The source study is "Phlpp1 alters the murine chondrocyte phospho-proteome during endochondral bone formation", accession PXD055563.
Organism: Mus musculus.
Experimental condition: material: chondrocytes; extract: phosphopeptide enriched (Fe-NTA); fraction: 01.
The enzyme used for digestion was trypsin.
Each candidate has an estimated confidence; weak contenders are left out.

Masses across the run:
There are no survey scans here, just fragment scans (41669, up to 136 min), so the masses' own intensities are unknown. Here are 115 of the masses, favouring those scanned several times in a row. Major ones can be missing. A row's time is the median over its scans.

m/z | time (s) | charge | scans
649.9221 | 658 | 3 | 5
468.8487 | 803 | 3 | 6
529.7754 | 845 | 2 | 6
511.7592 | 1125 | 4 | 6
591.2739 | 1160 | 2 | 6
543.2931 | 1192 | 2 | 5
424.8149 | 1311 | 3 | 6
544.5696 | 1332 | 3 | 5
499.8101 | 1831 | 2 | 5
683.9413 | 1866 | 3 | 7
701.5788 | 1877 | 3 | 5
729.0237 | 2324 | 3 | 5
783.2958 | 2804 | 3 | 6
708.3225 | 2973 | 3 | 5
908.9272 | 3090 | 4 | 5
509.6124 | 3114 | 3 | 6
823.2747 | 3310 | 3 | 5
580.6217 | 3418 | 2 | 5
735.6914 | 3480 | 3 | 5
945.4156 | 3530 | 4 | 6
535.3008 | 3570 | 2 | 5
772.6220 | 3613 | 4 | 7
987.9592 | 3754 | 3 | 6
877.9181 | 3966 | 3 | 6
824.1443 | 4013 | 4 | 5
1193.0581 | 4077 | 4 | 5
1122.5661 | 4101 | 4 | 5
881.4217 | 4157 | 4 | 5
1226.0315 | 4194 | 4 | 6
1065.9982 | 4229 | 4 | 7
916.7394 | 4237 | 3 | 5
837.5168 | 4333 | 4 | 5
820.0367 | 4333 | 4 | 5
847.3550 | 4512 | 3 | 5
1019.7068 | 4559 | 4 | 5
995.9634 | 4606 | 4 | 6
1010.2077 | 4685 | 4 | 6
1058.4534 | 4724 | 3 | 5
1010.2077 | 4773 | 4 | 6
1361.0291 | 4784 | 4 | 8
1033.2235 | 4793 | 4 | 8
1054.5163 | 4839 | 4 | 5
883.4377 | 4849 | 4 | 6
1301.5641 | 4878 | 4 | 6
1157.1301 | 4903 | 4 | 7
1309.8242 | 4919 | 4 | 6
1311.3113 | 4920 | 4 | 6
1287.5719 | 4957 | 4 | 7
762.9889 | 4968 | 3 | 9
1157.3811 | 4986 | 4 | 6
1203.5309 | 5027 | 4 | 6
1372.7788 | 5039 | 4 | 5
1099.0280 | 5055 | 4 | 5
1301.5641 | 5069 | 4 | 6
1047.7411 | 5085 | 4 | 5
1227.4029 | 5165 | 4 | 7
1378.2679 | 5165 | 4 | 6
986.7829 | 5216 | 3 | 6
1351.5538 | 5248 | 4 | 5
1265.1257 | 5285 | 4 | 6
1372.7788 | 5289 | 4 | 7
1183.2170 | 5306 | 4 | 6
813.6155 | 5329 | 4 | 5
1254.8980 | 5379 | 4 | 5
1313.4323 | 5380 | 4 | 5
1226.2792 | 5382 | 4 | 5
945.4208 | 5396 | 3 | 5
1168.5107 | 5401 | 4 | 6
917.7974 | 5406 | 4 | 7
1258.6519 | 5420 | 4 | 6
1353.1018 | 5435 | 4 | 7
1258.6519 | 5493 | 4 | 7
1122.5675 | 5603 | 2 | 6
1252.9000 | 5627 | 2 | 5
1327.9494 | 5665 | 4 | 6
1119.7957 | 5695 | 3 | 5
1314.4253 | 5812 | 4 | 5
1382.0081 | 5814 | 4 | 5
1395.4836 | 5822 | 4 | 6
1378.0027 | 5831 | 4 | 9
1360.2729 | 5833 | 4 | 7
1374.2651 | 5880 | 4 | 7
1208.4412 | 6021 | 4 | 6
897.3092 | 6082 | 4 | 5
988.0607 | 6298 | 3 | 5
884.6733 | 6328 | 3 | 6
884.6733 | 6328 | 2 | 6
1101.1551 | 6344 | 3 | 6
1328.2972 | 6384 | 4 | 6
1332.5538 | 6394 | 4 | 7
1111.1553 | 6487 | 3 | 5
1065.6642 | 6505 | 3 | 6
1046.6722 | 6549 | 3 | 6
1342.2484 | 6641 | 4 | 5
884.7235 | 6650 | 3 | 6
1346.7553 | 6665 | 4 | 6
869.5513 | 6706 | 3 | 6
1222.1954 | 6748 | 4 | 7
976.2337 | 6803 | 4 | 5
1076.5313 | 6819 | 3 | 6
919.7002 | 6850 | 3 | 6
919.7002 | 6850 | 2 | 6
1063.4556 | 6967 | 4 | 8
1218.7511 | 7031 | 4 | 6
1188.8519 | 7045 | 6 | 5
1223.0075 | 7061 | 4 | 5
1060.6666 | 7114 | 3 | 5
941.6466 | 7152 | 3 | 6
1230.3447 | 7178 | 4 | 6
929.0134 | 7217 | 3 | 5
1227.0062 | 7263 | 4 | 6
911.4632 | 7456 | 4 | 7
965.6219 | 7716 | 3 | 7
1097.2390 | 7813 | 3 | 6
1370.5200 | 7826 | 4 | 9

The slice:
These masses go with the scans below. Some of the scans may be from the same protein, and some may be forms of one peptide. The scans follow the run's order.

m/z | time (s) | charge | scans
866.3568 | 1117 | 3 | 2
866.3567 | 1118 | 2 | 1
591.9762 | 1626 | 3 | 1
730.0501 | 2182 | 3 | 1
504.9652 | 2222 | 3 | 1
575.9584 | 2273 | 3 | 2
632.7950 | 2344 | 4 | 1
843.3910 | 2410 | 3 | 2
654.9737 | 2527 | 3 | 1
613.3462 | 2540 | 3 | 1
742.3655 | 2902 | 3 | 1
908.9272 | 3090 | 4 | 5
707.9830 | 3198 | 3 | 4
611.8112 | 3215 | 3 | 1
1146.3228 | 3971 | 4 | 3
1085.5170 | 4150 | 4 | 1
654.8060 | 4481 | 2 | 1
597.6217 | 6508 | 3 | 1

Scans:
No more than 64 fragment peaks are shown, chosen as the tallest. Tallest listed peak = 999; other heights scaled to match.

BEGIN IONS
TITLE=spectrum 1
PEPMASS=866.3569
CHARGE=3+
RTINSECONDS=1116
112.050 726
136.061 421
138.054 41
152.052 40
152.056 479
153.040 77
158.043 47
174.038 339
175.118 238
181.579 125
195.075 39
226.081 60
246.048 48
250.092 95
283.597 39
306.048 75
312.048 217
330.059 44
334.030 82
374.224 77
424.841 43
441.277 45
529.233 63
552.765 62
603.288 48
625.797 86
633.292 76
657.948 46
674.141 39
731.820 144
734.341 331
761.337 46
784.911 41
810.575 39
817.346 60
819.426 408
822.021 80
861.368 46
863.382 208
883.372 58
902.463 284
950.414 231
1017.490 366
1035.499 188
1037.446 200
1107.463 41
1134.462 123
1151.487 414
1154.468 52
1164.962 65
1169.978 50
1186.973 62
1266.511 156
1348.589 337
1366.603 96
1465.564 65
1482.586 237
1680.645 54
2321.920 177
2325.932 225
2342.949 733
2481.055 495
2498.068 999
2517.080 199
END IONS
Fragment ions: y1 +R (175.118) | y5 (633.292) | y6 +T (734.341) | y7 +E (863.382) | y8 +S (950.414) | y9 +S (1037.446) | y10 +N (1151.487) | y11 +D (1266.511) | y13 +SE (1482.586) | b4 (819.426) | y4-NH3 (529.233) | y10-NH3 (1134.462) | y13-NH3 (1465.564) | y15-H3PO4 (1680.645) | b5-H3PO4 (902.463) | b6-H3PO4 (1017.490) | b7-H3PO4++ (552.765) | b9-H3PO4 (1348.589) | b10-H3PO4++ (731.820) | b13-H3PO4++ (883.372)
Likeliest peptide: [+304.2071]-RENDT[+79.9663]DSEDNSSETSNQER
Confidence: possible, 50%
Other possibilities: [+304.2071]-RENDTDS[+79.9663]EDNSSETSNQER (possible, 50%)

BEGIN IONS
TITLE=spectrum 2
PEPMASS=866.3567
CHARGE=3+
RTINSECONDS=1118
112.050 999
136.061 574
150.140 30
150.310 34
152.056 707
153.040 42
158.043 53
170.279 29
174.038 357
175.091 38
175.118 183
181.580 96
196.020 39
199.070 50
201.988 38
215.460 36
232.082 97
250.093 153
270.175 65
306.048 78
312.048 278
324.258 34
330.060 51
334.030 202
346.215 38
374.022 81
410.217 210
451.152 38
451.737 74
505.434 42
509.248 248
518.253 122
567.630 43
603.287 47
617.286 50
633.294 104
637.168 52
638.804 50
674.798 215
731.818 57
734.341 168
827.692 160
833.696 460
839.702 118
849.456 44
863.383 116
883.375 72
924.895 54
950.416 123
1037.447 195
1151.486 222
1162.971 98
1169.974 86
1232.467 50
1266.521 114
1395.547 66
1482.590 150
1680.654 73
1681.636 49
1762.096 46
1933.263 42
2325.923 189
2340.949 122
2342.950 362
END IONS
Fragment ions: y1 +R (175.118) | y5 (633.294) | y6 +T (734.341) | y7 +E (863.383) | y8 +S (950.416) | y9 +S (1037.447) | y10 +N (1151.486) | y11 +D (1266.521) | y12 +E (1395.547) | y13 +S (1482.590) | b4++ (410.217) | y15-H3PO4 (1680.654) | b5-H3PO4++ (451.737) | b6-H3PO4++ (509.248) | b8-H3PO4++ (617.286) | b9-H3PO4++ (674.798) | b10-H3PO4++ (731.818) | b13-H3PO4++ (883.375) | parent-H3PO4+++ (833.696)
Likeliest peptide: [+304.2071]-RENDT[+79.9663]DSEDNSSETSNQER
Confidence: confident, 98%
Other possibilities: none close

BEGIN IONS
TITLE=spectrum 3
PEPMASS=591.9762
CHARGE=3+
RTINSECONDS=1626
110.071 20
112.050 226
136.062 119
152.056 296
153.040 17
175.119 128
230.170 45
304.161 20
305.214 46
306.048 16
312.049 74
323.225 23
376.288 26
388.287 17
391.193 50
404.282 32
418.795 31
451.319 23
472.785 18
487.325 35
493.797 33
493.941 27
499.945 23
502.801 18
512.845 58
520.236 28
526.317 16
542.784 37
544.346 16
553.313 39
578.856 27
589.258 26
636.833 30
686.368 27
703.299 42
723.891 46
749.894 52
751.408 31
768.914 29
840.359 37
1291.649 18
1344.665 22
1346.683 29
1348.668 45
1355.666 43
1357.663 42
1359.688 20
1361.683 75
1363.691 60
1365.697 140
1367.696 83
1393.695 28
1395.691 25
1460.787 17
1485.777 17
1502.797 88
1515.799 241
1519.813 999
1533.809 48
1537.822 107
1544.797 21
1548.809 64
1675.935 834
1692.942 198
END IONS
Fragment ions: y1 +R (175.119) | y2 +E (304.161) | y3 +S (391.193) | y4 +E (520.236) | b1 +[+304.2071]-V (404.282) | b2++ +K[+304.2071] (418.795) | b3++ +H (487.325) | b4++ +N (544.346) | y5-H3PO4 (589.258) | y6-H3PO4 (703.299) | y7-H3PO4 (840.359) | y8-H3PO4++ (636.833) | b5-H3PO4++ (578.856) | a1 (376.288) | immonium H (110.071) | intact tag (305.214)
Likeliest peptide: [+304.2071]-VK[+304.2071]HNS[+79.9663]ESER
Confidence: probable, 90%
Other possibilities: none close

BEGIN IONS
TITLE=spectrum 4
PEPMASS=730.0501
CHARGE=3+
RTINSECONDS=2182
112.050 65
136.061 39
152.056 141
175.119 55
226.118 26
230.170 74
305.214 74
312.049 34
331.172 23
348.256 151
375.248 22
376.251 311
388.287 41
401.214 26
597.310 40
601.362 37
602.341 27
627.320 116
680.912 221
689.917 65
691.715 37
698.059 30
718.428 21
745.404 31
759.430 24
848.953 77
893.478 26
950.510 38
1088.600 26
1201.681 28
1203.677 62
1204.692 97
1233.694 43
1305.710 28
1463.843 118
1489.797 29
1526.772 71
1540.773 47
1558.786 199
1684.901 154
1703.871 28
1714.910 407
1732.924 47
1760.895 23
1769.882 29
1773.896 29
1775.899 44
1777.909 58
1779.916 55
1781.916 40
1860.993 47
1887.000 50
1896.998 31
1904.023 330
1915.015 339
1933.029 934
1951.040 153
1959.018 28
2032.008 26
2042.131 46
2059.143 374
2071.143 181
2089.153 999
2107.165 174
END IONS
Fragment ions: y1 +R (175.119) | b1 +[+304.2071]-A (376.251) | b3 +PQ (601.362) | b5 +GT (759.430) | b9 (1463.843) | y3-H3PO4 (331.172) | y6-H3PO4 (627.320) | y9-H3PO4 (1203.677) | y9-H3PO4++ (602.341) | y12-H3PO4 (1489.797) | y12-H3PO4++ (745.404) | y14-H3PO4 (1714.910) | a1 (348.256) | intact tag (305.214)
Likeliest peptide: [+304.2071]-APQGTQGSK[+304.2071]PAQS[+79.9663]SR
Confidence: possible, 50%
Other possibilities: [+304.2071]-APQGTQGSK[+304.2071]PAQSS[+79.9663]R (possible, 50%)

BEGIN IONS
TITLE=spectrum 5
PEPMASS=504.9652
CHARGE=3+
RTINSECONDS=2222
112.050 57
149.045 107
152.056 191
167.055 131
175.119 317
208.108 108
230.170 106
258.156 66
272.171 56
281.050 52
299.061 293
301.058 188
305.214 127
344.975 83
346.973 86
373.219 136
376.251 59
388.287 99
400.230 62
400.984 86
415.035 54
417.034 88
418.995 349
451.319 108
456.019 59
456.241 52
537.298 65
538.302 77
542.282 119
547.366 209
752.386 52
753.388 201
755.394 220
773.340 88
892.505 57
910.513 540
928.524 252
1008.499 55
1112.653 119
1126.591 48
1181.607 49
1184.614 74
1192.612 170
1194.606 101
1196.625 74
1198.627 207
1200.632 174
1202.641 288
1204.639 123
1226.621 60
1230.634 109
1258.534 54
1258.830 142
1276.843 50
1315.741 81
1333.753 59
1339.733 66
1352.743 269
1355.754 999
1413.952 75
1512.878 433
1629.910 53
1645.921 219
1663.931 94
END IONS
Fragment ions: y1 +R (175.119) | y3 +PQ (400.230) | parent (1512.878) | intact tag (305.214)
Likeliest peptide: [+304.2071]-STMGK[+304.2071]PQR
Confidence: probable, 90%
Other possibilities: none close

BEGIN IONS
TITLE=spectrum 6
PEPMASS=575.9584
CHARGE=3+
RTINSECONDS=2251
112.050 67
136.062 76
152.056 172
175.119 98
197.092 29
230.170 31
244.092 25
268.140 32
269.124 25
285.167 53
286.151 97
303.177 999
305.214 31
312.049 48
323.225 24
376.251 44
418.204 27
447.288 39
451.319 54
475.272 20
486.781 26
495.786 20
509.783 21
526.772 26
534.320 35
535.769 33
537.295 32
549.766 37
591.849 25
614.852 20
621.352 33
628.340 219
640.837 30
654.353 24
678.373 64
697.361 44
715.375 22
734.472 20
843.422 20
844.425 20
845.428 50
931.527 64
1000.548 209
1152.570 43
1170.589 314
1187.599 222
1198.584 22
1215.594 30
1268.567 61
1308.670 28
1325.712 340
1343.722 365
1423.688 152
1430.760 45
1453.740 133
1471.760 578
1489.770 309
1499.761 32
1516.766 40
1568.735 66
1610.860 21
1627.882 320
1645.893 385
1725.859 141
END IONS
Fragment ions: y1 +R (175.119) | y2 +Q (303.177) | y3 +D (418.204) | y5 +PL (628.340) | b1 +[+304.2071]-A (376.251) | b2 +A (447.288) | b3 +S (534.320) | b4 +S (621.352) | b5 +G (678.373) | b7 +PR (931.527) | b8++ +S[+79.9663] (549.766) | b10 +PL (1308.670) | b11 +D (1423.688) | y2-H2O (285.167) | y2-NH3 (286.151) | y6-H3PO4 (697.361) | b8-H3PO4 (1000.548) | b11-H3PO4 (1325.712) | parent (1725.859) | intact tag (305.214)
Likeliest peptide: [+304.2071]-AASSGPRS[+79.9663]PLDQR
Confidence: confident, 99%
Other possibilities: none close

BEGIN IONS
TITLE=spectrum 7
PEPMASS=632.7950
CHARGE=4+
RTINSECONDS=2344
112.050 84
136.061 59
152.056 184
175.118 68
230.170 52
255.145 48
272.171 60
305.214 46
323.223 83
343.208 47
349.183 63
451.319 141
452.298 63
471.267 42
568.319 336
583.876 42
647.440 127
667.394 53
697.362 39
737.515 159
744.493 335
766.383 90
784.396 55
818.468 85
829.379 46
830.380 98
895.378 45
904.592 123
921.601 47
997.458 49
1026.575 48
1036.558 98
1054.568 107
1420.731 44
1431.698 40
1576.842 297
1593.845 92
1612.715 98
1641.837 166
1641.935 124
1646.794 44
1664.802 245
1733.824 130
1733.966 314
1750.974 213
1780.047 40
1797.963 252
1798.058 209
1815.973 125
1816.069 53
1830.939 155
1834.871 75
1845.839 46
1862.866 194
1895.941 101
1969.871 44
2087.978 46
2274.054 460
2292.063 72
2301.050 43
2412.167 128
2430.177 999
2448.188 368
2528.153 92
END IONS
Fragment ions: y1 +R (175.118) | y2 +P (272.171) | y3 +A (343.208) | y4 +Q (471.267) | y5 +P (568.319) | y6 +E (697.362) | y6++ (349.183) | y7 +S (784.396) | b4 (818.468) | y2-NH3 (255.145) | y7-H2O (766.383) | y17-H3PO4 (1969.871) | b10-NH3 (1612.715) | b11-H3PO4 (1646.794) | b12-H3PO4 (1733.824) | b13-H3PO4 (1862.866) | b15-H3PO4 (2087.978) | parent (2528.153) | intact tag (305.214)
Likeliest peptide: [+304.2071]-RLEDS[+79.9663]EREETDSEPQAPR
Confidence: possible, 45%
Other possibilities: [+304.2071]-RLEDSEREET[+79.9663]DSEPQAPR (unlikely, 35%); [+304.2071]-RLEDSEREETDS[+79.9663]EPQAPR (unlikely, 15%)

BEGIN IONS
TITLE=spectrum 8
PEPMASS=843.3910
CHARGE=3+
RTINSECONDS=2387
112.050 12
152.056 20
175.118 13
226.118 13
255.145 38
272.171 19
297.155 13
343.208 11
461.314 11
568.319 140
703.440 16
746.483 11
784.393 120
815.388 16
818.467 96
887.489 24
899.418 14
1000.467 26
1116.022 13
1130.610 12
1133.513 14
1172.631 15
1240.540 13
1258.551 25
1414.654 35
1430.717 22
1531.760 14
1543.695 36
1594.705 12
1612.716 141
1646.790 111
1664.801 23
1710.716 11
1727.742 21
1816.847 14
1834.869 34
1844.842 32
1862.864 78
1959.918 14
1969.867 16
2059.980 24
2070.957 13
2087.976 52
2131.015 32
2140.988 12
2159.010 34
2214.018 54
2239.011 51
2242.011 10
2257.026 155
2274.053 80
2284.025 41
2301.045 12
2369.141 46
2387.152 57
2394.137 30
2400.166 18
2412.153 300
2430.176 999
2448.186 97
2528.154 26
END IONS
Fragment ions: y1 +R (175.118) | y2 +P (272.171) | y3 +A (343.208) | y5 +PQ (568.319) | y7 +SE (784.393) | y8 +D (899.418) | y9 +T (1000.467) | y11 +EE (1258.551) | y12 +R (1414.654) | y13 +E (1543.695) | b1 +[+304.2071]-R (461.314) | b3 +LE (703.440) | b4 +D (818.467) | y2-NH3 (255.145) | y11-H2O (1240.540) | y17-H3PO4 (1969.867) | b5-H3PO4 (887.489) | b7-H3PO4 (1172.631) | b9-H3PO4 (1430.717) | b10-H3PO4 (1531.760) | b10-NH3 (1612.716) | b11-H3PO4 (1646.790) | b11-NH3 (1727.742) | b13-H3PO4 (1862.864) | b14-H3PO4 (1959.918) | b15-H3PO4 (2087.976) | b16-H3PO4 (2159.010) | parent (2528.154) | internal-PQ (226.118) | internal-PQA (297.155)
Likeliest peptide: [+304.2071]-RLEDS[+79.9663]EREETDSEPQAPR
Confidence: confident, 99%
Other possibilities: none close

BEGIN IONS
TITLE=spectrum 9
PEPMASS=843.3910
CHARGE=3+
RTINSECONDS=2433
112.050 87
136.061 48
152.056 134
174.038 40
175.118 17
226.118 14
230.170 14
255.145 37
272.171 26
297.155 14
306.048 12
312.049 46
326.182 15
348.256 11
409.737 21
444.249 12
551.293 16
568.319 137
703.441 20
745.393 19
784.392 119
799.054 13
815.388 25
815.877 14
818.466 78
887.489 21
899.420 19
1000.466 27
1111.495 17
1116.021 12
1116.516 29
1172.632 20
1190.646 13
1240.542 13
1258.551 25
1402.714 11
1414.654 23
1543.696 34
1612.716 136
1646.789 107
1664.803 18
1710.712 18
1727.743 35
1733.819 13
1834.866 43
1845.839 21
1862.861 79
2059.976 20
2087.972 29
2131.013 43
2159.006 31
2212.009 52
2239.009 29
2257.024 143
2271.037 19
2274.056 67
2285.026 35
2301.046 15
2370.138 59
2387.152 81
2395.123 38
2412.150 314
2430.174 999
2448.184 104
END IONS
Same precursor as scan 8. Recurring here: that scan's y2, y5, y7, y8, y9, y11, y12 and y13.
Fragment ions: y1 +R (175.118) | y2 +P (272.171) | y5 +PQA (568.319) | y7 +SE (784.392) | y8 +D (899.420) | y9 +T (1000.466) | y11 +EE (1258.551) | y12 +R (1414.654) | y13 +E (1543.696) | b3 +[+304.2071]-RLE (703.441) | b4 +D (818.466) | b4++ (409.737) | y2-NH3 (255.145) | y3-NH3 (326.182) | y5-NH3 (551.293) | y10-H2O (1111.495) | y11-H2O (1240.542) | b5-H3PO4 (887.489) | b5-H3PO4++ (444.249) | b7-H3PO4 (1172.632) | b10-NH3 (1612.716) | b11-H3PO4 (1646.789) | b11-NH3 (1727.743) | b12-H3PO4 (1733.819) | b13-H3PO4 (1862.861) | b15-H3PO4 (2087.972) | b16-H3PO4 (2159.006) | internal-PQA (297.155)
Likeliest peptide: [+304.2071]-RLEDS[+79.9663]EREETDSEPQAPR
Confidence: confident, 99%
Other possibilities: none close

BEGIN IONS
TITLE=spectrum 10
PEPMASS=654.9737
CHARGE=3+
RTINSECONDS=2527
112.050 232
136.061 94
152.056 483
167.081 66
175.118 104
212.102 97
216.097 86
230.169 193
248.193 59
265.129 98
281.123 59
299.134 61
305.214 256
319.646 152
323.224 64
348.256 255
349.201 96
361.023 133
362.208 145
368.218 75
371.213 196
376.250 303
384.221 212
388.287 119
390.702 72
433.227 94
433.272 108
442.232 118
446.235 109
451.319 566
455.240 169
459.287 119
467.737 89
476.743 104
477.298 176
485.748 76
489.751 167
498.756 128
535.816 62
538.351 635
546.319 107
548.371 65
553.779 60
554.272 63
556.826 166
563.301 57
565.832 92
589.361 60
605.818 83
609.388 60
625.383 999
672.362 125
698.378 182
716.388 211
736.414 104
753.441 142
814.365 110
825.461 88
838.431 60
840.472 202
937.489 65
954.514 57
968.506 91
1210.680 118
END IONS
Fragment ions: y1 +K[+304.2071] (451.319) | y2 +S (538.351) | y3 +S (625.383) | y4 +Q (753.441) | y5 +S (840.472) | y6 +N (954.514) | b1 +[+304.2071]-A (376.250) | b2 +T (477.298) | y4-NH3 (736.414) | y4-H2O++ (368.218) | y6-NH3 (937.489) | b2-H2O (459.287) | b3-H3PO4 (546.319) | b5-H3PO4 (814.365) | a1 (348.256) | internal-PNS-H2O (281.123) | internal-PNS (299.134) | intact tag (305.214)
Likeliest peptide: [+304.2071]-ATS[+79.9663]TS[+79.9663]PNSQSSK[+304.2071]
Confidence: possible, 55%
Other possibilities: [+304.2071]-ATST[+79.9663]S[+79.9663]PNSQSSK[+304.2071] (unlikely, 25%); [+304.2071]-ATS[+79.9663]T[+79.9663]SPNSQSSK[+304.2071] (unlikely, 10%)

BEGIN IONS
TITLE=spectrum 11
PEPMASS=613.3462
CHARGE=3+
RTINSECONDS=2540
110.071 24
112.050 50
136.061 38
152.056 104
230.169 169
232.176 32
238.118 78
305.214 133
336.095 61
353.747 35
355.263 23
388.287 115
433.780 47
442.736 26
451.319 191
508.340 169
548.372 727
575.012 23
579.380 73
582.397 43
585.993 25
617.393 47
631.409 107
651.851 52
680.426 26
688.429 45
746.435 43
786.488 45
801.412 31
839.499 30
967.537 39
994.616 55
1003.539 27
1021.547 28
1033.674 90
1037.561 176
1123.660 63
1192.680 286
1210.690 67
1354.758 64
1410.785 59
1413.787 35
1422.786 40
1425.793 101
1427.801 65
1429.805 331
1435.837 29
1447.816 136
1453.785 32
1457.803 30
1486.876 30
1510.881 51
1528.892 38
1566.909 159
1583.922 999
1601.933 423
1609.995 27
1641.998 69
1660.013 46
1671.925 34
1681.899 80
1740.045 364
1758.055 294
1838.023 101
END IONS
Fragment ions: y1 +K[+304.2071] (451.319) | y2 +P (548.372) | b2++ +[+304.2071]-K[+304.2071]E (433.780) | b3 +Q (994.616) | b4 +E (1123.660) | y3-H3PO4 (617.393) | y4-H3PO4 (746.435) | y6-H3PO4 (1003.539) | b5-H3PO4 (1192.680) | parent (1838.023) | intact tag (305.214)
Likeliest peptide: [+304.2071]-K[+304.2071]EQES[+79.9663]PK[+304.2071]
Confidence: confident, 99%
Other possibilities: none close

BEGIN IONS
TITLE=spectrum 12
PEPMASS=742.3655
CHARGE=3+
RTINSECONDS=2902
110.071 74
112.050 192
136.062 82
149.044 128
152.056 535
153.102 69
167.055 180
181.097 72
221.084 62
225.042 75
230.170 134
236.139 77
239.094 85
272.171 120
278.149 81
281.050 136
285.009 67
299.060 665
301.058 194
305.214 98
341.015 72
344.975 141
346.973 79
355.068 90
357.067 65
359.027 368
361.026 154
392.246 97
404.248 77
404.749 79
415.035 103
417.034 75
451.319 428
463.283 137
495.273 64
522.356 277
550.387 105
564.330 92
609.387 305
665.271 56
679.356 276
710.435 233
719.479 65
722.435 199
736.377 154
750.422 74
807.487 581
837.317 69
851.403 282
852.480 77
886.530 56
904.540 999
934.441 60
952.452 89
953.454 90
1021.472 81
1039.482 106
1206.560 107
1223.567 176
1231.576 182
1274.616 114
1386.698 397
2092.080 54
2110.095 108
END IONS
Fragment ions: y1 +K[+304.2071] (451.319) | y2 +A (522.356) | y3 +S (609.387) | y4 +T (710.435) | y5 +P (807.487) | y5++ (404.248) | y6 +P (904.540) | b1 +[+304.2071]-S (392.246) | b2 +A (463.283) | b3 +T (564.330) | b4 +D (679.356) | b5 +G (736.377) | b6 +N[+0.9840] (851.403) | y6-H2O (886.530) | b7-H3PO4 (934.441) | b8-H3PO4 (1021.472) | b10-H3PO4 (1223.567) | intact tag (305.214) | y5++ M+1 (404.749)
Likeliest peptide: [+304.2071]-SATDGN[+0.9840]T[+79.9663]STTPPTSAK[+304.2071]
Confidence: probable, 90%
Other possibilities: none close

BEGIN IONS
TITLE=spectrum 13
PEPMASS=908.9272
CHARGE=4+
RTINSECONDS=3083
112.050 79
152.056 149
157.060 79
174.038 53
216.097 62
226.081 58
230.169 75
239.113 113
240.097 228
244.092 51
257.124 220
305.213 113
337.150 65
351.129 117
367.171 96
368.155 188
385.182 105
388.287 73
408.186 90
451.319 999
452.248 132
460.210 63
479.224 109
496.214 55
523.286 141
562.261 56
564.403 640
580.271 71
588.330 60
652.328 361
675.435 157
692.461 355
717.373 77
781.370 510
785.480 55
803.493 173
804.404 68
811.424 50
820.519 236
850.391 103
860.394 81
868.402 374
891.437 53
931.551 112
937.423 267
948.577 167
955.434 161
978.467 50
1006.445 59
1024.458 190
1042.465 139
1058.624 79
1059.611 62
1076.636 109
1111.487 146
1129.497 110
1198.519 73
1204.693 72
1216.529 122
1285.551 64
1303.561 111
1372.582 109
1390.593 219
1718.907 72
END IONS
Fragment ions: y1 +K[+304.2071] (451.319) | y2 +L (564.403) | y3 +Q (692.461) | y4 +Q (820.519) | y5 +Q (948.577) | y6 +Q (1076.636) | y7 +Q (1204.693) | b1 +[+304.2071]-M[+15.9949] (452.248) | b2 +A (523.286) | b3 +E (652.328) | b4 +E (781.370) | b5 +S (868.402) | b6 +S (955.434) | b7 +S (1042.465) | b8 +S (1129.497) | b9 +S (1216.529) | b10 +S (1303.561) | b11 +S (1390.593) | y3-NH3 (675.435) | y4-NH3 (803.493) | y5-NH3 (931.551) | y6-NH3 (1059.611) | b3-CH4SO (588.330) | b4-CH4SO (717.373) | b5-CH4SO (804.404) | b5-H2O (850.391) | b6-CH4SO (891.437) | b6-H2O (937.423) | b7-CH4SO (978.467) | b7-H2O (1024.458) | b8-H2O (1111.487) | b9-H2O (1198.519) | b10-H2O (1285.551) | b11-H2O (1372.582) | internal-SQ (216.097) | internal-QQ (257.124) | internal-QQQ (385.182) | intact tag (305.213)
Likeliest peptide: [+304.2071]-M[+15.9949]AEESSSSSSSSS[+79.9663]PTAATSQQQQQQQLK[+304.2071]
Confidence: possible, 60%
Other possibilities: [+304.2071]-M[+15.9949]AEESSSSSSSSSPTAATS[+79.9663]QQQQQQQLK[+304.2071] (unlikely, 10%); [+304.2071]-M[+15.9949]AEESSSSSSSS[+79.9663]SPTAATSQQQQQQQLK[+304.2071] (unlikely, 5%); [+304.2071]-M[+15.9949]AEESSSSSSSSSPT[+79.9663]AATSQQQQQQQLK[+304.2071] (unlikely, 5%)

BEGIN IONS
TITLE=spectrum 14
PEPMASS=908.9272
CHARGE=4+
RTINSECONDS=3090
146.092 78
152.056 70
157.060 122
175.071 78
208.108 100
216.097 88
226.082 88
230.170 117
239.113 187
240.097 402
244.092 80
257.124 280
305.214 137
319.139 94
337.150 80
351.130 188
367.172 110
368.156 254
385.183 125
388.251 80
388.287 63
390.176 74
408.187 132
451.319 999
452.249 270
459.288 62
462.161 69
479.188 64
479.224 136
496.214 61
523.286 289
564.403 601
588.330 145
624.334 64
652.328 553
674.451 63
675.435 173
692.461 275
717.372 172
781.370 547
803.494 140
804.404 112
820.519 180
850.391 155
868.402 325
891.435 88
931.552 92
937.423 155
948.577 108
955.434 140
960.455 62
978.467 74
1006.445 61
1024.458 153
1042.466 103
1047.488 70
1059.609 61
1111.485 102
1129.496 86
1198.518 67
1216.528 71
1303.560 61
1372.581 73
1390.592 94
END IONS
Fragment ions: y1 +K[+304.2071] (451.319) | y2 +L (564.403) | y3 +Q (692.461) | y4 +Q (820.519) | y5 +Q (948.577) | b1 +[+304.2071]-M[+15.9949] (452.249) | b2 +A (523.286) | b3 +E (652.328) | b4 +E (781.370) | b5 +S (868.402) | b6 +S (955.434) | b7 +S (1042.466) | b8 +S (1129.496) | b9 +S (1216.528) | b10 +S (1303.560) | b11 +S (1390.592) | y3-H2O (674.451) | y3-NH3 (675.435) | y4-NH3 (803.494) | y5-NH3 (931.552) | y6-NH3 (1059.609) | b2-CH4SO (459.288) | b3-CH4SO (588.330) | b4-CH4SO (717.372) | b5-CH4SO (804.404) | b5-H2O (850.391) | b6-CH4SO (891.435) | b6-H2O (937.423) | b7-CH4SO (978.467) | b7-H2O (1024.458) | b8-H2O (1111.485) | b9-H2O (1198.518) | b11-H2O (1372.581) | a3 (624.334) | internal-SS-H2O (157.060) | internal-SS (175.071) | internal-SQ (216.097) | internal-QQ (257.124) | internal-QQQ (385.183) | intact tag (305.214)
Likeliest peptide: [+304.2071]-M[+15.9949]AEESSSSSSSSS[+79.9663]PTAATSQQQQQQQLK[+304.2071]
Confidence: possible, 60%
Other possibilities: [+304.2071]-M[+15.9949]AEESSSSSSSSSPTAATS[+79.9663]QQQQQQQLK[+304.2071] (unlikely, 10%); [+304.2071]-M[+15.9949]AEESSSSSSSS[+79.9663]SPTAATSQQQQQQQLK[+304.2071] (unlikely, 10%); [+304.2071]-M[+15.9949]AEESSSSSSSSSPT[+79.9663]AATSQQQQQQQLK[+304.2071] (unlikely, 5%)

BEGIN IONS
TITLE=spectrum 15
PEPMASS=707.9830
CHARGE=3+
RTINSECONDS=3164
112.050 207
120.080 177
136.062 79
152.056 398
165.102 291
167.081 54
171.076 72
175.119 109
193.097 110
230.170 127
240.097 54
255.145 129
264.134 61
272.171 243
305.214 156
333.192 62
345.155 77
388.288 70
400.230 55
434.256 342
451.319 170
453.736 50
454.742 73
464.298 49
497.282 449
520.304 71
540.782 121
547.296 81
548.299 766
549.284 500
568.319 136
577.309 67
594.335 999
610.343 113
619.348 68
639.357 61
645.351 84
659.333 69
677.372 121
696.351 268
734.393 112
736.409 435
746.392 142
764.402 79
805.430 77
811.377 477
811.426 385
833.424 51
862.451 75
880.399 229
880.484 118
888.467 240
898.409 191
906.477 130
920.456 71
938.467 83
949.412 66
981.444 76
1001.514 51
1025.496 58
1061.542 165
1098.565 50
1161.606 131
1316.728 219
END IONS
Fragment ions: y1 +R (175.119) | y2 +P (272.171) | y3 +Q (400.230) | y4 +P (497.282) | y5 +P (594.335) | y8 +SST[+79.9663] (949.412) | b1 +[+304.2071]-E (434.256) | b2 +D (549.284) | b3 +F (696.351) | b4 +D (811.377) | b5 +S (898.409) | y2-NH3 (255.145) | y5-NH3 (577.309) | y6-H3PO4 (677.372) | y7-H3PO4 (764.402) | y9-H3PO4 (938.467) | y10-H3PO4 (1025.496) | b5-H2O (880.399) | b6-H2O (981.444) | immonium F (120.080) | intact tag (305.214)
Likeliest peptide: [+304.2071]-EDFDSTSSSST[+79.9663]PPQPR
Confidence: probable, 90%
Other possibilities: [+304.2071]-EDFDSTSSSS[+79.9663]TPPQPR (unlikely, 5%)

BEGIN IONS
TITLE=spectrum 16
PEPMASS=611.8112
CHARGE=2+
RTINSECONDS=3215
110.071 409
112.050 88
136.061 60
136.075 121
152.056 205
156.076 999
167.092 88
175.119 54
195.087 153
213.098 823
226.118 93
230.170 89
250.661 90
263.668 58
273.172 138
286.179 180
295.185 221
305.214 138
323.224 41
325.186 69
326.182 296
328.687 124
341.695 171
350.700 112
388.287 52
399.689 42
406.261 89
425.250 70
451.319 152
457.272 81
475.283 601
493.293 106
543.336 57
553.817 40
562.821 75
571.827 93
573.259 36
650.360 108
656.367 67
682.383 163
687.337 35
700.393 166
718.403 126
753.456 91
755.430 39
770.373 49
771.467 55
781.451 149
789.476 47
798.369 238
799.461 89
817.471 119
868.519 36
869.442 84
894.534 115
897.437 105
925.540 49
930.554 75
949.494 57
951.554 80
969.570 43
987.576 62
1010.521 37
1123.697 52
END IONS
Fragment ions: y1 +H (156.076) | y2 +G (213.098) | y3 +L (326.182) | y4 +V (425.250) | y6 +PQ (650.360) | b1 +[+304.2071]-T (406.261) | b2 +S[+79.9663] (573.259) | b4 +PQ (798.369) | b5 +V (897.437) | b6 +L (1010.521) | y2-H2O (195.087) | b2-H3PO4 (475.283) | b4-H3PO4 (700.393) | b5-H3PO4 (799.461) | b7-H3PO4 (969.570) | a4 (770.373) | a5 (869.442) | parent-H3PO4++ (562.821) | internal-PQ (226.118) | internal-PQV (325.186) | immonium H (110.071) | intact tag (305.214)
Likeliest peptide: [+304.2071]-TS[+79.9663]PQVLGH
Confidence: confident, 99%
Other possibilities: none close

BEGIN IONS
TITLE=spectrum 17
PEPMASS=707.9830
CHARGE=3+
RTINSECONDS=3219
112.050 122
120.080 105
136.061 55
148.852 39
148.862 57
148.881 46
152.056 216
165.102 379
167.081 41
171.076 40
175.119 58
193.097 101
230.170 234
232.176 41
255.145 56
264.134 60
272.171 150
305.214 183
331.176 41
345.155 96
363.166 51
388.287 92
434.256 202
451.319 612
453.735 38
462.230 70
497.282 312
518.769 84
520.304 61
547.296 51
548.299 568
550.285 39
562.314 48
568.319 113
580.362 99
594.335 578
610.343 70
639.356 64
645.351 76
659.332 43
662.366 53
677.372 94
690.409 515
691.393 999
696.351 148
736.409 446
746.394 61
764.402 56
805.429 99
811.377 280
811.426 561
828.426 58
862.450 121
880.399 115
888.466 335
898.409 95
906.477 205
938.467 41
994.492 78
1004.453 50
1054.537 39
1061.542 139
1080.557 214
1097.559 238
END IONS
Same precursor as scan 15. The peaks in common include scan 15's b1, b3, b4, b5, y1, y2, y4 and y5.
Fragment ions: y1 +R (175.119) | y2 +P (272.171) | y4 +PQ (497.282) | y5 +P (594.335) | b1 +[+304.2071]-E (434.256) | b3 +DF (696.351) | b4 +D (811.377) | b5 +S (898.409) | y2-NH3 (255.145) | y6-H3PO4 (677.372) | y7-H3PO4 (764.402) | y9-H3PO4 (938.467) | b5-H2O (880.399) | immonium F (120.080) | intact tag (305.214)
Likeliest peptide: [+304.2071]-EDFDSTSSSST[+79.9663]PPQPR
Confidence: likely, 80%
Other possibilities: [+304.2071]-EDFDSTSSSS[+79.9663]TPPQPR (unlikely, 10%)

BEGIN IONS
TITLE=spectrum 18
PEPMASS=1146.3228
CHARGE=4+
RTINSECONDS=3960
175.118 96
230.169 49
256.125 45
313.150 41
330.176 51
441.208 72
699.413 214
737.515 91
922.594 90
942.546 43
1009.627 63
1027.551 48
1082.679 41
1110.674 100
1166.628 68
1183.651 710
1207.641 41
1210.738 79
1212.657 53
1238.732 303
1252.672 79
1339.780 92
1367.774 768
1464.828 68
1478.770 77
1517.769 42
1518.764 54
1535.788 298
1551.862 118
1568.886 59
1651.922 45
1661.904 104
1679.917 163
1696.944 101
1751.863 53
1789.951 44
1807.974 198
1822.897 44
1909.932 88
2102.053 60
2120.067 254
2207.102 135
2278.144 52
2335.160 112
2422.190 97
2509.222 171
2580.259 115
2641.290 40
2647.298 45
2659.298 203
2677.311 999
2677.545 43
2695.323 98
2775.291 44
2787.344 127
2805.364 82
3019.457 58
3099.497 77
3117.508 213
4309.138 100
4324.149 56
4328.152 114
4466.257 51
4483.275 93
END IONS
Fragment ions: y1 +R (175.118) | y7 (699.413) | y9 +SR (942.546) | y12 +PGS (1183.651) | y29 (2775.291) | b1 +[+304.2071]-K[+304.2071] (737.515) | b3 +AN (922.594) | b4 +S (1009.627) | b5 +T (1110.674) | b6 +Q (1238.732) | b7 +E (1367.774) | b8 +P (1464.828) | b9 +S (1551.862) | b10 +Q (1679.917) | b11 +Q (1807.974) | y12-NH3 (1166.628) | y13-H3PO4 (1252.672) | y15-H3PO4 (1478.770) | y16-H3PO4 (1535.788) | y18-H3PO4 (1751.863) | y19-H3PO4 (1822.897) | y20-H3PO4 (1909.932) | y22-H3PO4 (2120.067) | y23-H3PO4 (2207.102) | y24-H3PO4 (2278.144) | y25-H3PO4 (2335.160) | y26-H3PO4 (2422.190) | y27-H3PO4 (2509.222) | y28-H3PO4 (2580.259) | y29-H3PO4 (2677.311) | y30-H3PO4 (2805.364) | y33-H3PO4 (3117.508) | b10-H2O (1661.904) | b11-H2O (1789.951) | a5 (1082.679) | a6 (1210.738) | a7 (1339.780) | a10 (1651.922) | internal-PSQ (313.150) | internal-PSQQ (441.208)
Likeliest peptide: [+304.2071]-K[+304.2071]ANSTQEPSQQPASSGASPLSASEGPES[+79.9663]PGSSRPSVAGLR
Confidence: confident, 99%
Other possibilities: none close

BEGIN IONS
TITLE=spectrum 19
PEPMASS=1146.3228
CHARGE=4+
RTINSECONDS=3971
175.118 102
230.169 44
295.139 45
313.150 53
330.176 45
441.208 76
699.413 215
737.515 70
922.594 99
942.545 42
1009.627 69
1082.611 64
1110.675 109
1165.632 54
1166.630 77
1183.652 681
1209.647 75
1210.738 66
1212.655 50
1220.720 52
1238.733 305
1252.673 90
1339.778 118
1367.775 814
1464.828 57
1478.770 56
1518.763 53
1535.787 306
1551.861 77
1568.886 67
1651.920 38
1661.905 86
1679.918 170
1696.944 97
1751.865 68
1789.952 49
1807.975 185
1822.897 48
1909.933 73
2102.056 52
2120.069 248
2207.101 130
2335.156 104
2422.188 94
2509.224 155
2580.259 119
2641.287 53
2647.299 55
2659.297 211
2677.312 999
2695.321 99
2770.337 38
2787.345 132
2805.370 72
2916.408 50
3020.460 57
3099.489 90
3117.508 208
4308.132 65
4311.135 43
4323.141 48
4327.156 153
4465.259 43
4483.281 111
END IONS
The same precursor as scan 18 and at about the same time. The peaks in common include scan 18's b8, b9, b10, b11, y1, y7, y9 and y12.
Fragment ions: y1 +R (175.118) | y7 (699.413) | y9 +SR (942.545) | y12 +PGS (1183.652) | b1 +[+304.2071]-K[+304.2071] (737.515) | b3 +AN (922.594) | b4 +S (1009.627) | b5 +T (1110.675) | b6 +Q (1238.733) | b7 +E (1367.775) | b8 +P (1464.828) | b9 +S (1551.861) | b10 +Q (1679.918) | b11 +Q (1807.975) | y12-H2O (1165.632) | y12-NH3 (1166.630) | y13-H3PO4 (1252.673) | y15-H3PO4 (1478.770) | y16-H3PO4 (1535.787) | y18-H3PO4 (1751.865) | y19-H3PO4 (1822.897) | y20-H3PO4 (1909.933) | y22-H3PO4 (2120.069) | y23-H3PO4 (2207.101) | y25-H3PO4 (2335.156) | y26-H3PO4 (2422.188) | y27-H3PO4 (2509.224) | y28-H3PO4 (2580.259) | y29-H3PO4 (2677.312) | y30-H3PO4 (2805.370) | y32-H3PO4 (3020.460) | y33-H3PO4 (3117.508) | b6-H2O (1220.720) | b10-H2O (1661.905) | b11-H2O (1789.952) | a6 (1210.738) | a7 (1339.778) | a10 (1651.920) | internal-PSQ-H2O (295.139) | internal-PSQ (313.150) | internal-PSQQ (441.208)
Likeliest peptide: [+304.2071]-K[+304.2071]ANSTQEPSQQPASSGASPLSASEGPES[+79.9663]PGSSRPSVAGLR
Confidence: confident, 98%
Other possibilities: none close

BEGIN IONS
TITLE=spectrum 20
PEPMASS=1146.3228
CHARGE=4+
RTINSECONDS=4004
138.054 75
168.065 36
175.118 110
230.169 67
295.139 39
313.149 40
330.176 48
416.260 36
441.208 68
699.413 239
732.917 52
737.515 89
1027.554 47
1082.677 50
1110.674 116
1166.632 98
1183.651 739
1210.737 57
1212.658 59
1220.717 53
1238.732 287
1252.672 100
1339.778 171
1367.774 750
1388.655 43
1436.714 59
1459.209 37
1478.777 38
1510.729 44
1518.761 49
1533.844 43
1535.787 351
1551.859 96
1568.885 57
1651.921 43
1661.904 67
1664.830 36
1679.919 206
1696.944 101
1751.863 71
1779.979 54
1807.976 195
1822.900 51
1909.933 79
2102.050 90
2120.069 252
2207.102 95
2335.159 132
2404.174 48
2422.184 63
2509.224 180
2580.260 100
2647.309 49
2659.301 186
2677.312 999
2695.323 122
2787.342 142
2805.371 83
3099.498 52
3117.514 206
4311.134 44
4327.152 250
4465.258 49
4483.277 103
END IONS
Same precursor as scan 18. Recurring here: scan 18's b6, b7, b9, b10, b11, y1, y7 and y12.
Fragment ions: y1 +R (175.118) | y4 +AGL (416.260) | y7 +PSV (699.413) | y12 (1183.651) | b1 +[+304.2071]-K[+304.2071] (737.515) | b5 (1110.674) | b6 +Q (1238.732) | b7 +E (1367.774) | b8++ +P (732.917) | b9 +S (1551.859) | b10 +Q (1679.919) | b11 +Q (1807.976) | y12-NH3 (1166.632) | y13-H3PO4 (1252.672) | y15-H3PO4 (1478.777) | y16-H3PO4 (1535.787) | y17-H3PO4 (1664.830) | y18-H3PO4 (1751.863) | y19-H3PO4 (1822.900) | y20-H3PO4 (1909.933) | y22-H3PO4 (2120.069) | y23-H3PO4 (2207.102) | y25-H3PO4 (2335.159) | y26-H3PO4 (2422.184) | y27-H3PO4 (2509.224) | y28-H3PO4 (2580.260) | y29-H3PO4 (2677.312) | y30-H3PO4 (2805.371) | y32-H3PO4++ (1510.729) | y33-H3PO4 (3117.514) | b6-H2O (1220.717) | b9-H2O (1533.844) | b10-H2O (1661.904) | a5 (1082.677) | a6 (1210.737) | a7 (1339.778) | a10 (1651.921) | a11 (1779.979) | internal-PSQ-H2O (295.139) | internal-PSQ (313.149) | internal-PSQQ (441.208)
Likeliest peptide: [+304.2071]-K[+304.2071]ANSTQEPSQQPASSGASPLSASEGPES[+79.9663]PGSSRPSVAGLR
Confidence: confident, 98%
Other possibilities: none close

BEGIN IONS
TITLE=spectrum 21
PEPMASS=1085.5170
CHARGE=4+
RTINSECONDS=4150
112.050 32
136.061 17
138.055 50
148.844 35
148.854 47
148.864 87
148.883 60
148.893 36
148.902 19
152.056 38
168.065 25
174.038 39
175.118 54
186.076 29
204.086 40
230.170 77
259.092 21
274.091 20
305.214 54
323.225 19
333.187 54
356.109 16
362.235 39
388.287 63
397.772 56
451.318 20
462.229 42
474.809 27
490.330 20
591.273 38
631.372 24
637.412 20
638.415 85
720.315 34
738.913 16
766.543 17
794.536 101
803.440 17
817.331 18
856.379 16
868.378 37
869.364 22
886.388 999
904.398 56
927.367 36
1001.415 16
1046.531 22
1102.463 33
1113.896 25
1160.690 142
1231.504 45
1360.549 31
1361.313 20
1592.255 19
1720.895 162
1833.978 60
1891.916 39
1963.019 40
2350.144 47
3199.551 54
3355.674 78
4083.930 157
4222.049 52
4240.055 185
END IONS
Fragment ions: y1 +R (175.118) | y3 +SA (333.187) | y4 +E (462.229) | y5 +E (591.273) | y6 +E (720.315) | b1 +[+304.2071]-G (362.235) | b2 +K[+304.2071] (794.536) | b2++ (397.772) | b4++ +PG (474.809) | b6 +PD (1160.690) | b7++ +T (631.372) | b9++ +QS (738.913) | b10++ +E (803.440) | b11 +D (1720.895) | b12 +I (1833.978) | b13 +E (1963.019) | b14++ +E (1046.531) | b16 +EE (2350.144) | b22 (3355.674) | y8-H3PO4 (886.388) | y9-H3PO4 (1001.415) | y10-H3PO4 (1102.463) | y11-H3PO4 (1231.504) | y12-H3PO4 (1360.549) | y14-H3PO4 (1891.916) | a2 (766.543) | internal-EE (259.092) | intact tag (305.214)
Likeliest peptide: [+304.2071]-GK[+304.2071]PGPDTQSEDIEEEEVK[+304.2071]EETDPS[+79.9663]EEESAR
Confidence: probable, 90%
Other possibilities: [+304.2071]-GK[+304.2071]PGPDTQSEDIEEEEVK[+304.2071]EET[+79.9663]DPSEEESAR (unlikely, 5%)

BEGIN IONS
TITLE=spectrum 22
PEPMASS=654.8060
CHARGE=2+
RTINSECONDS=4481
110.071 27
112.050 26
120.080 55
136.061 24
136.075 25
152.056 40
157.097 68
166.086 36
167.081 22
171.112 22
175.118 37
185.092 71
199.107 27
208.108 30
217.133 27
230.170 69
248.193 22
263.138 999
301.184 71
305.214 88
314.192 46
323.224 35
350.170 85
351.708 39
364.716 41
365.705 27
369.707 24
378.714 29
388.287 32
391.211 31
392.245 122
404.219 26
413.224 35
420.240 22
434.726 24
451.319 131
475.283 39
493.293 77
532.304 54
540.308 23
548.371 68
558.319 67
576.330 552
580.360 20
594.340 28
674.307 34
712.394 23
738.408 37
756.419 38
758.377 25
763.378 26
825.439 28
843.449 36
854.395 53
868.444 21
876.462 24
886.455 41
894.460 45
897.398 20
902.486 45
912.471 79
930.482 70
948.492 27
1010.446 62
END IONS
Fragment ions: y1 +F (166.086) | y2 +P (263.138) | y3 +S (350.170) | b1 +[+304.2071]-S (392.245) | b2 +T (493.293) | b3 +T[+79.9663] (674.307) | b2-H2O (475.283) | b3-H3PO4 (576.330) | b5-H2O (854.395) | b7-H3PO4 (948.492) | internal-SP-CO (157.097) | internal-SP-H2O (167.081) | internal-PT-CO (171.112) | internal-SP (185.092) | internal-PT (199.107) | immonium F (120.080) | intact tag (305.214)
Likeliest peptide: [+304.2071]-STT[+79.9663]PTSSPF
Confidence: likely, 80%
Other possibilities: [+304.2071]-STTPTS[+79.9663]SPF (unlikely, 5%); [+304.2071]-STTPT[+79.9663]SSPF (unlikely, 5%)

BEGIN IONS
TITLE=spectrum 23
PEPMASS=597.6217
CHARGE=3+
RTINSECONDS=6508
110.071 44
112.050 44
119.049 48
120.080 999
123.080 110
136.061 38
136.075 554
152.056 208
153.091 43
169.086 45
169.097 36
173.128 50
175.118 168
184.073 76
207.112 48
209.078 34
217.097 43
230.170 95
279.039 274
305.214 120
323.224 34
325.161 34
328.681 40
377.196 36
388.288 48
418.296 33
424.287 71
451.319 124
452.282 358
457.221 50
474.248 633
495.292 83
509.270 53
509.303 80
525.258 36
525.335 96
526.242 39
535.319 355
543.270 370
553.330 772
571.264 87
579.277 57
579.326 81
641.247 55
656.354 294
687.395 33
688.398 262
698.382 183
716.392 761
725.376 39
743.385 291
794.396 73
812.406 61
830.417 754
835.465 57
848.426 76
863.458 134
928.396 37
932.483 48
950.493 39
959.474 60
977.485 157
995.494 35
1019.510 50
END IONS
Fragment ions: y1 +R (175.118) | y3 +MA (377.196) | y4 +P (474.248) | y5 +S[+79.9663] (641.247) | y8 +SSL (928.396) | b1 +[+304.2071]-F (452.282) | b2 +T (553.330) | b3 +Y (716.392) | b4 +F (863.458) | b5 +S (950.493) | y4-NH3 (457.221) | y5-H3PO4 (543.270) | y6-H3PO4 (656.354) | y6-H3PO4++ (328.681) | y7-H3PO4 (743.385) | y8-H3PO4 (830.417) | y9-H3PO4 (977.485) | b2-H2O (535.319) | b3-H2O (698.382) | b5-H2O (932.483) | b6-H2O (1019.510) | a1 (424.287) | a2 (525.335) | a3 (688.398) | a4 (835.465) | immonium F (120.080) | immonium Y (136.075) | intact tag (305.214)
Likeliest peptide: [+304.2071]-FTYFSSLS[+79.9663]PMAR
Confidence: confident, 99%
Other possibilities: none close

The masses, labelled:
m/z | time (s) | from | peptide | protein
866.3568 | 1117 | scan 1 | [+304.2071]-RENDT[+79.9663]DSEDNSSETSNQER (site uncertain) | Cul4b
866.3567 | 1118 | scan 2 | [+304.2071]-RENDT[+79.9663]DSEDNSSETSNQER | Cul4b
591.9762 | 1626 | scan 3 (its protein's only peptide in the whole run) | [+304.2071]-VK[+304.2071]HNS[+79.9663]ESER | Katnb1 (rests on one peptide)
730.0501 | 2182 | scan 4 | [+304.2071]-APQGTQGSK[+304.2071]PAQS[+79.9663]SR (site uncertain) | Uncharacterized protein C1orf198 homolog (Q8C3W1)
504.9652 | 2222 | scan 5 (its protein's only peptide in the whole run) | [+304.2071]-STMGK[+304.2071]PQR | Rpl10a (rests on one peptide)
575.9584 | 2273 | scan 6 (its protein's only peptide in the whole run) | [+304.2071]-AASSGPRS[+79.9663]PLDQR | Chd1 (rests on one peptide)
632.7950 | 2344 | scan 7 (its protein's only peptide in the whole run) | [+304.2071]-RLEDS[+79.9663]EREETDSEPQAPR (site uncertain) | Cln3 (rests on one peptide)
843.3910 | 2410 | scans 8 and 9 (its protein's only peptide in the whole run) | [+304.2071]-RLEDS[+79.9663]EREETDSEPQAPR | Cln3 (rests on one peptide)
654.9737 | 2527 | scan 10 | [+304.2071]-ATS[+79.9663]TS[+79.9663]PNSQSSK[+304.2071] (site uncertain) | Prrc2c
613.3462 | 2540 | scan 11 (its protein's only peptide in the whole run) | [+304.2071]-K[+304.2071]EQES[+79.9663]PK[+304.2071] | Inpp5d (rests on one peptide)
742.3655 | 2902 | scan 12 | [+304.2071]-SATDGN[+0.9840]T[+79.9663]STTPPTSAK[+304.2071] | Cul4b
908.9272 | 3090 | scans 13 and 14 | [+304.2071]-M[+15.9949]AEESSSSSSSSS[+79.9663]PTAATSQQQQQQQLK[+304.2071] (site uncertain) | Cul4b
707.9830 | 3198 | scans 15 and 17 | [+304.2071]-EDFDSTSSSST[+79.9663]PPQPR (site uncertain) | Cul4b
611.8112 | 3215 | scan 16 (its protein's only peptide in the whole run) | [+304.2071]-TS[+79.9663]PQVLGH | Nufip2 (rests on one peptide)
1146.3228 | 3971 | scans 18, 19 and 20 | [+304.2071]-K[+304.2071]ANSTQEPSQQPASSGASPLSASEGPES[+79.9663]PGSSRPSVAGLR | Pdlim5
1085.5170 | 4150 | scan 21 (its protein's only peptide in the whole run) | [+304.2071]-GK[+304.2071]PGPDTQSEDIEEEEVK[+304.2071]EETDPS[+79.9663]EEESAR (site uncertain) | Bms1 (rests on one peptide)
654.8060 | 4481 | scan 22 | [+304.2071]-STT[+79.9663]PTSSPF (site uncertain) | Prrc2c
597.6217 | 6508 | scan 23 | [+304.2071]-FTYFSSLS[+79.9663]PMAR | Uncharacterized protein C1orf198 homolog (Q8C3W1)

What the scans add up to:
- Scans 1, 2, 12, 13, 14, 15 and 17: 4 peptides of Cullin-4B (Cul4b, A2A432). These scans cover residues 11-29, 97-112, 130-145 and 188-215 of its 970 residues.
- Scans 4 and 23: 2 peptides of Uncharacterized protein C1orf198 homolog (Q8C3W1). These scans cover residues 30-41 and 159-173 of its 322 residues.
- Scans 10 and 22: 2 peptides of Protein PRRC2C (Prrc2c, Q3TLH4). These scans cover residues 2632-2640 and 2642-2653 of its 2846 residues.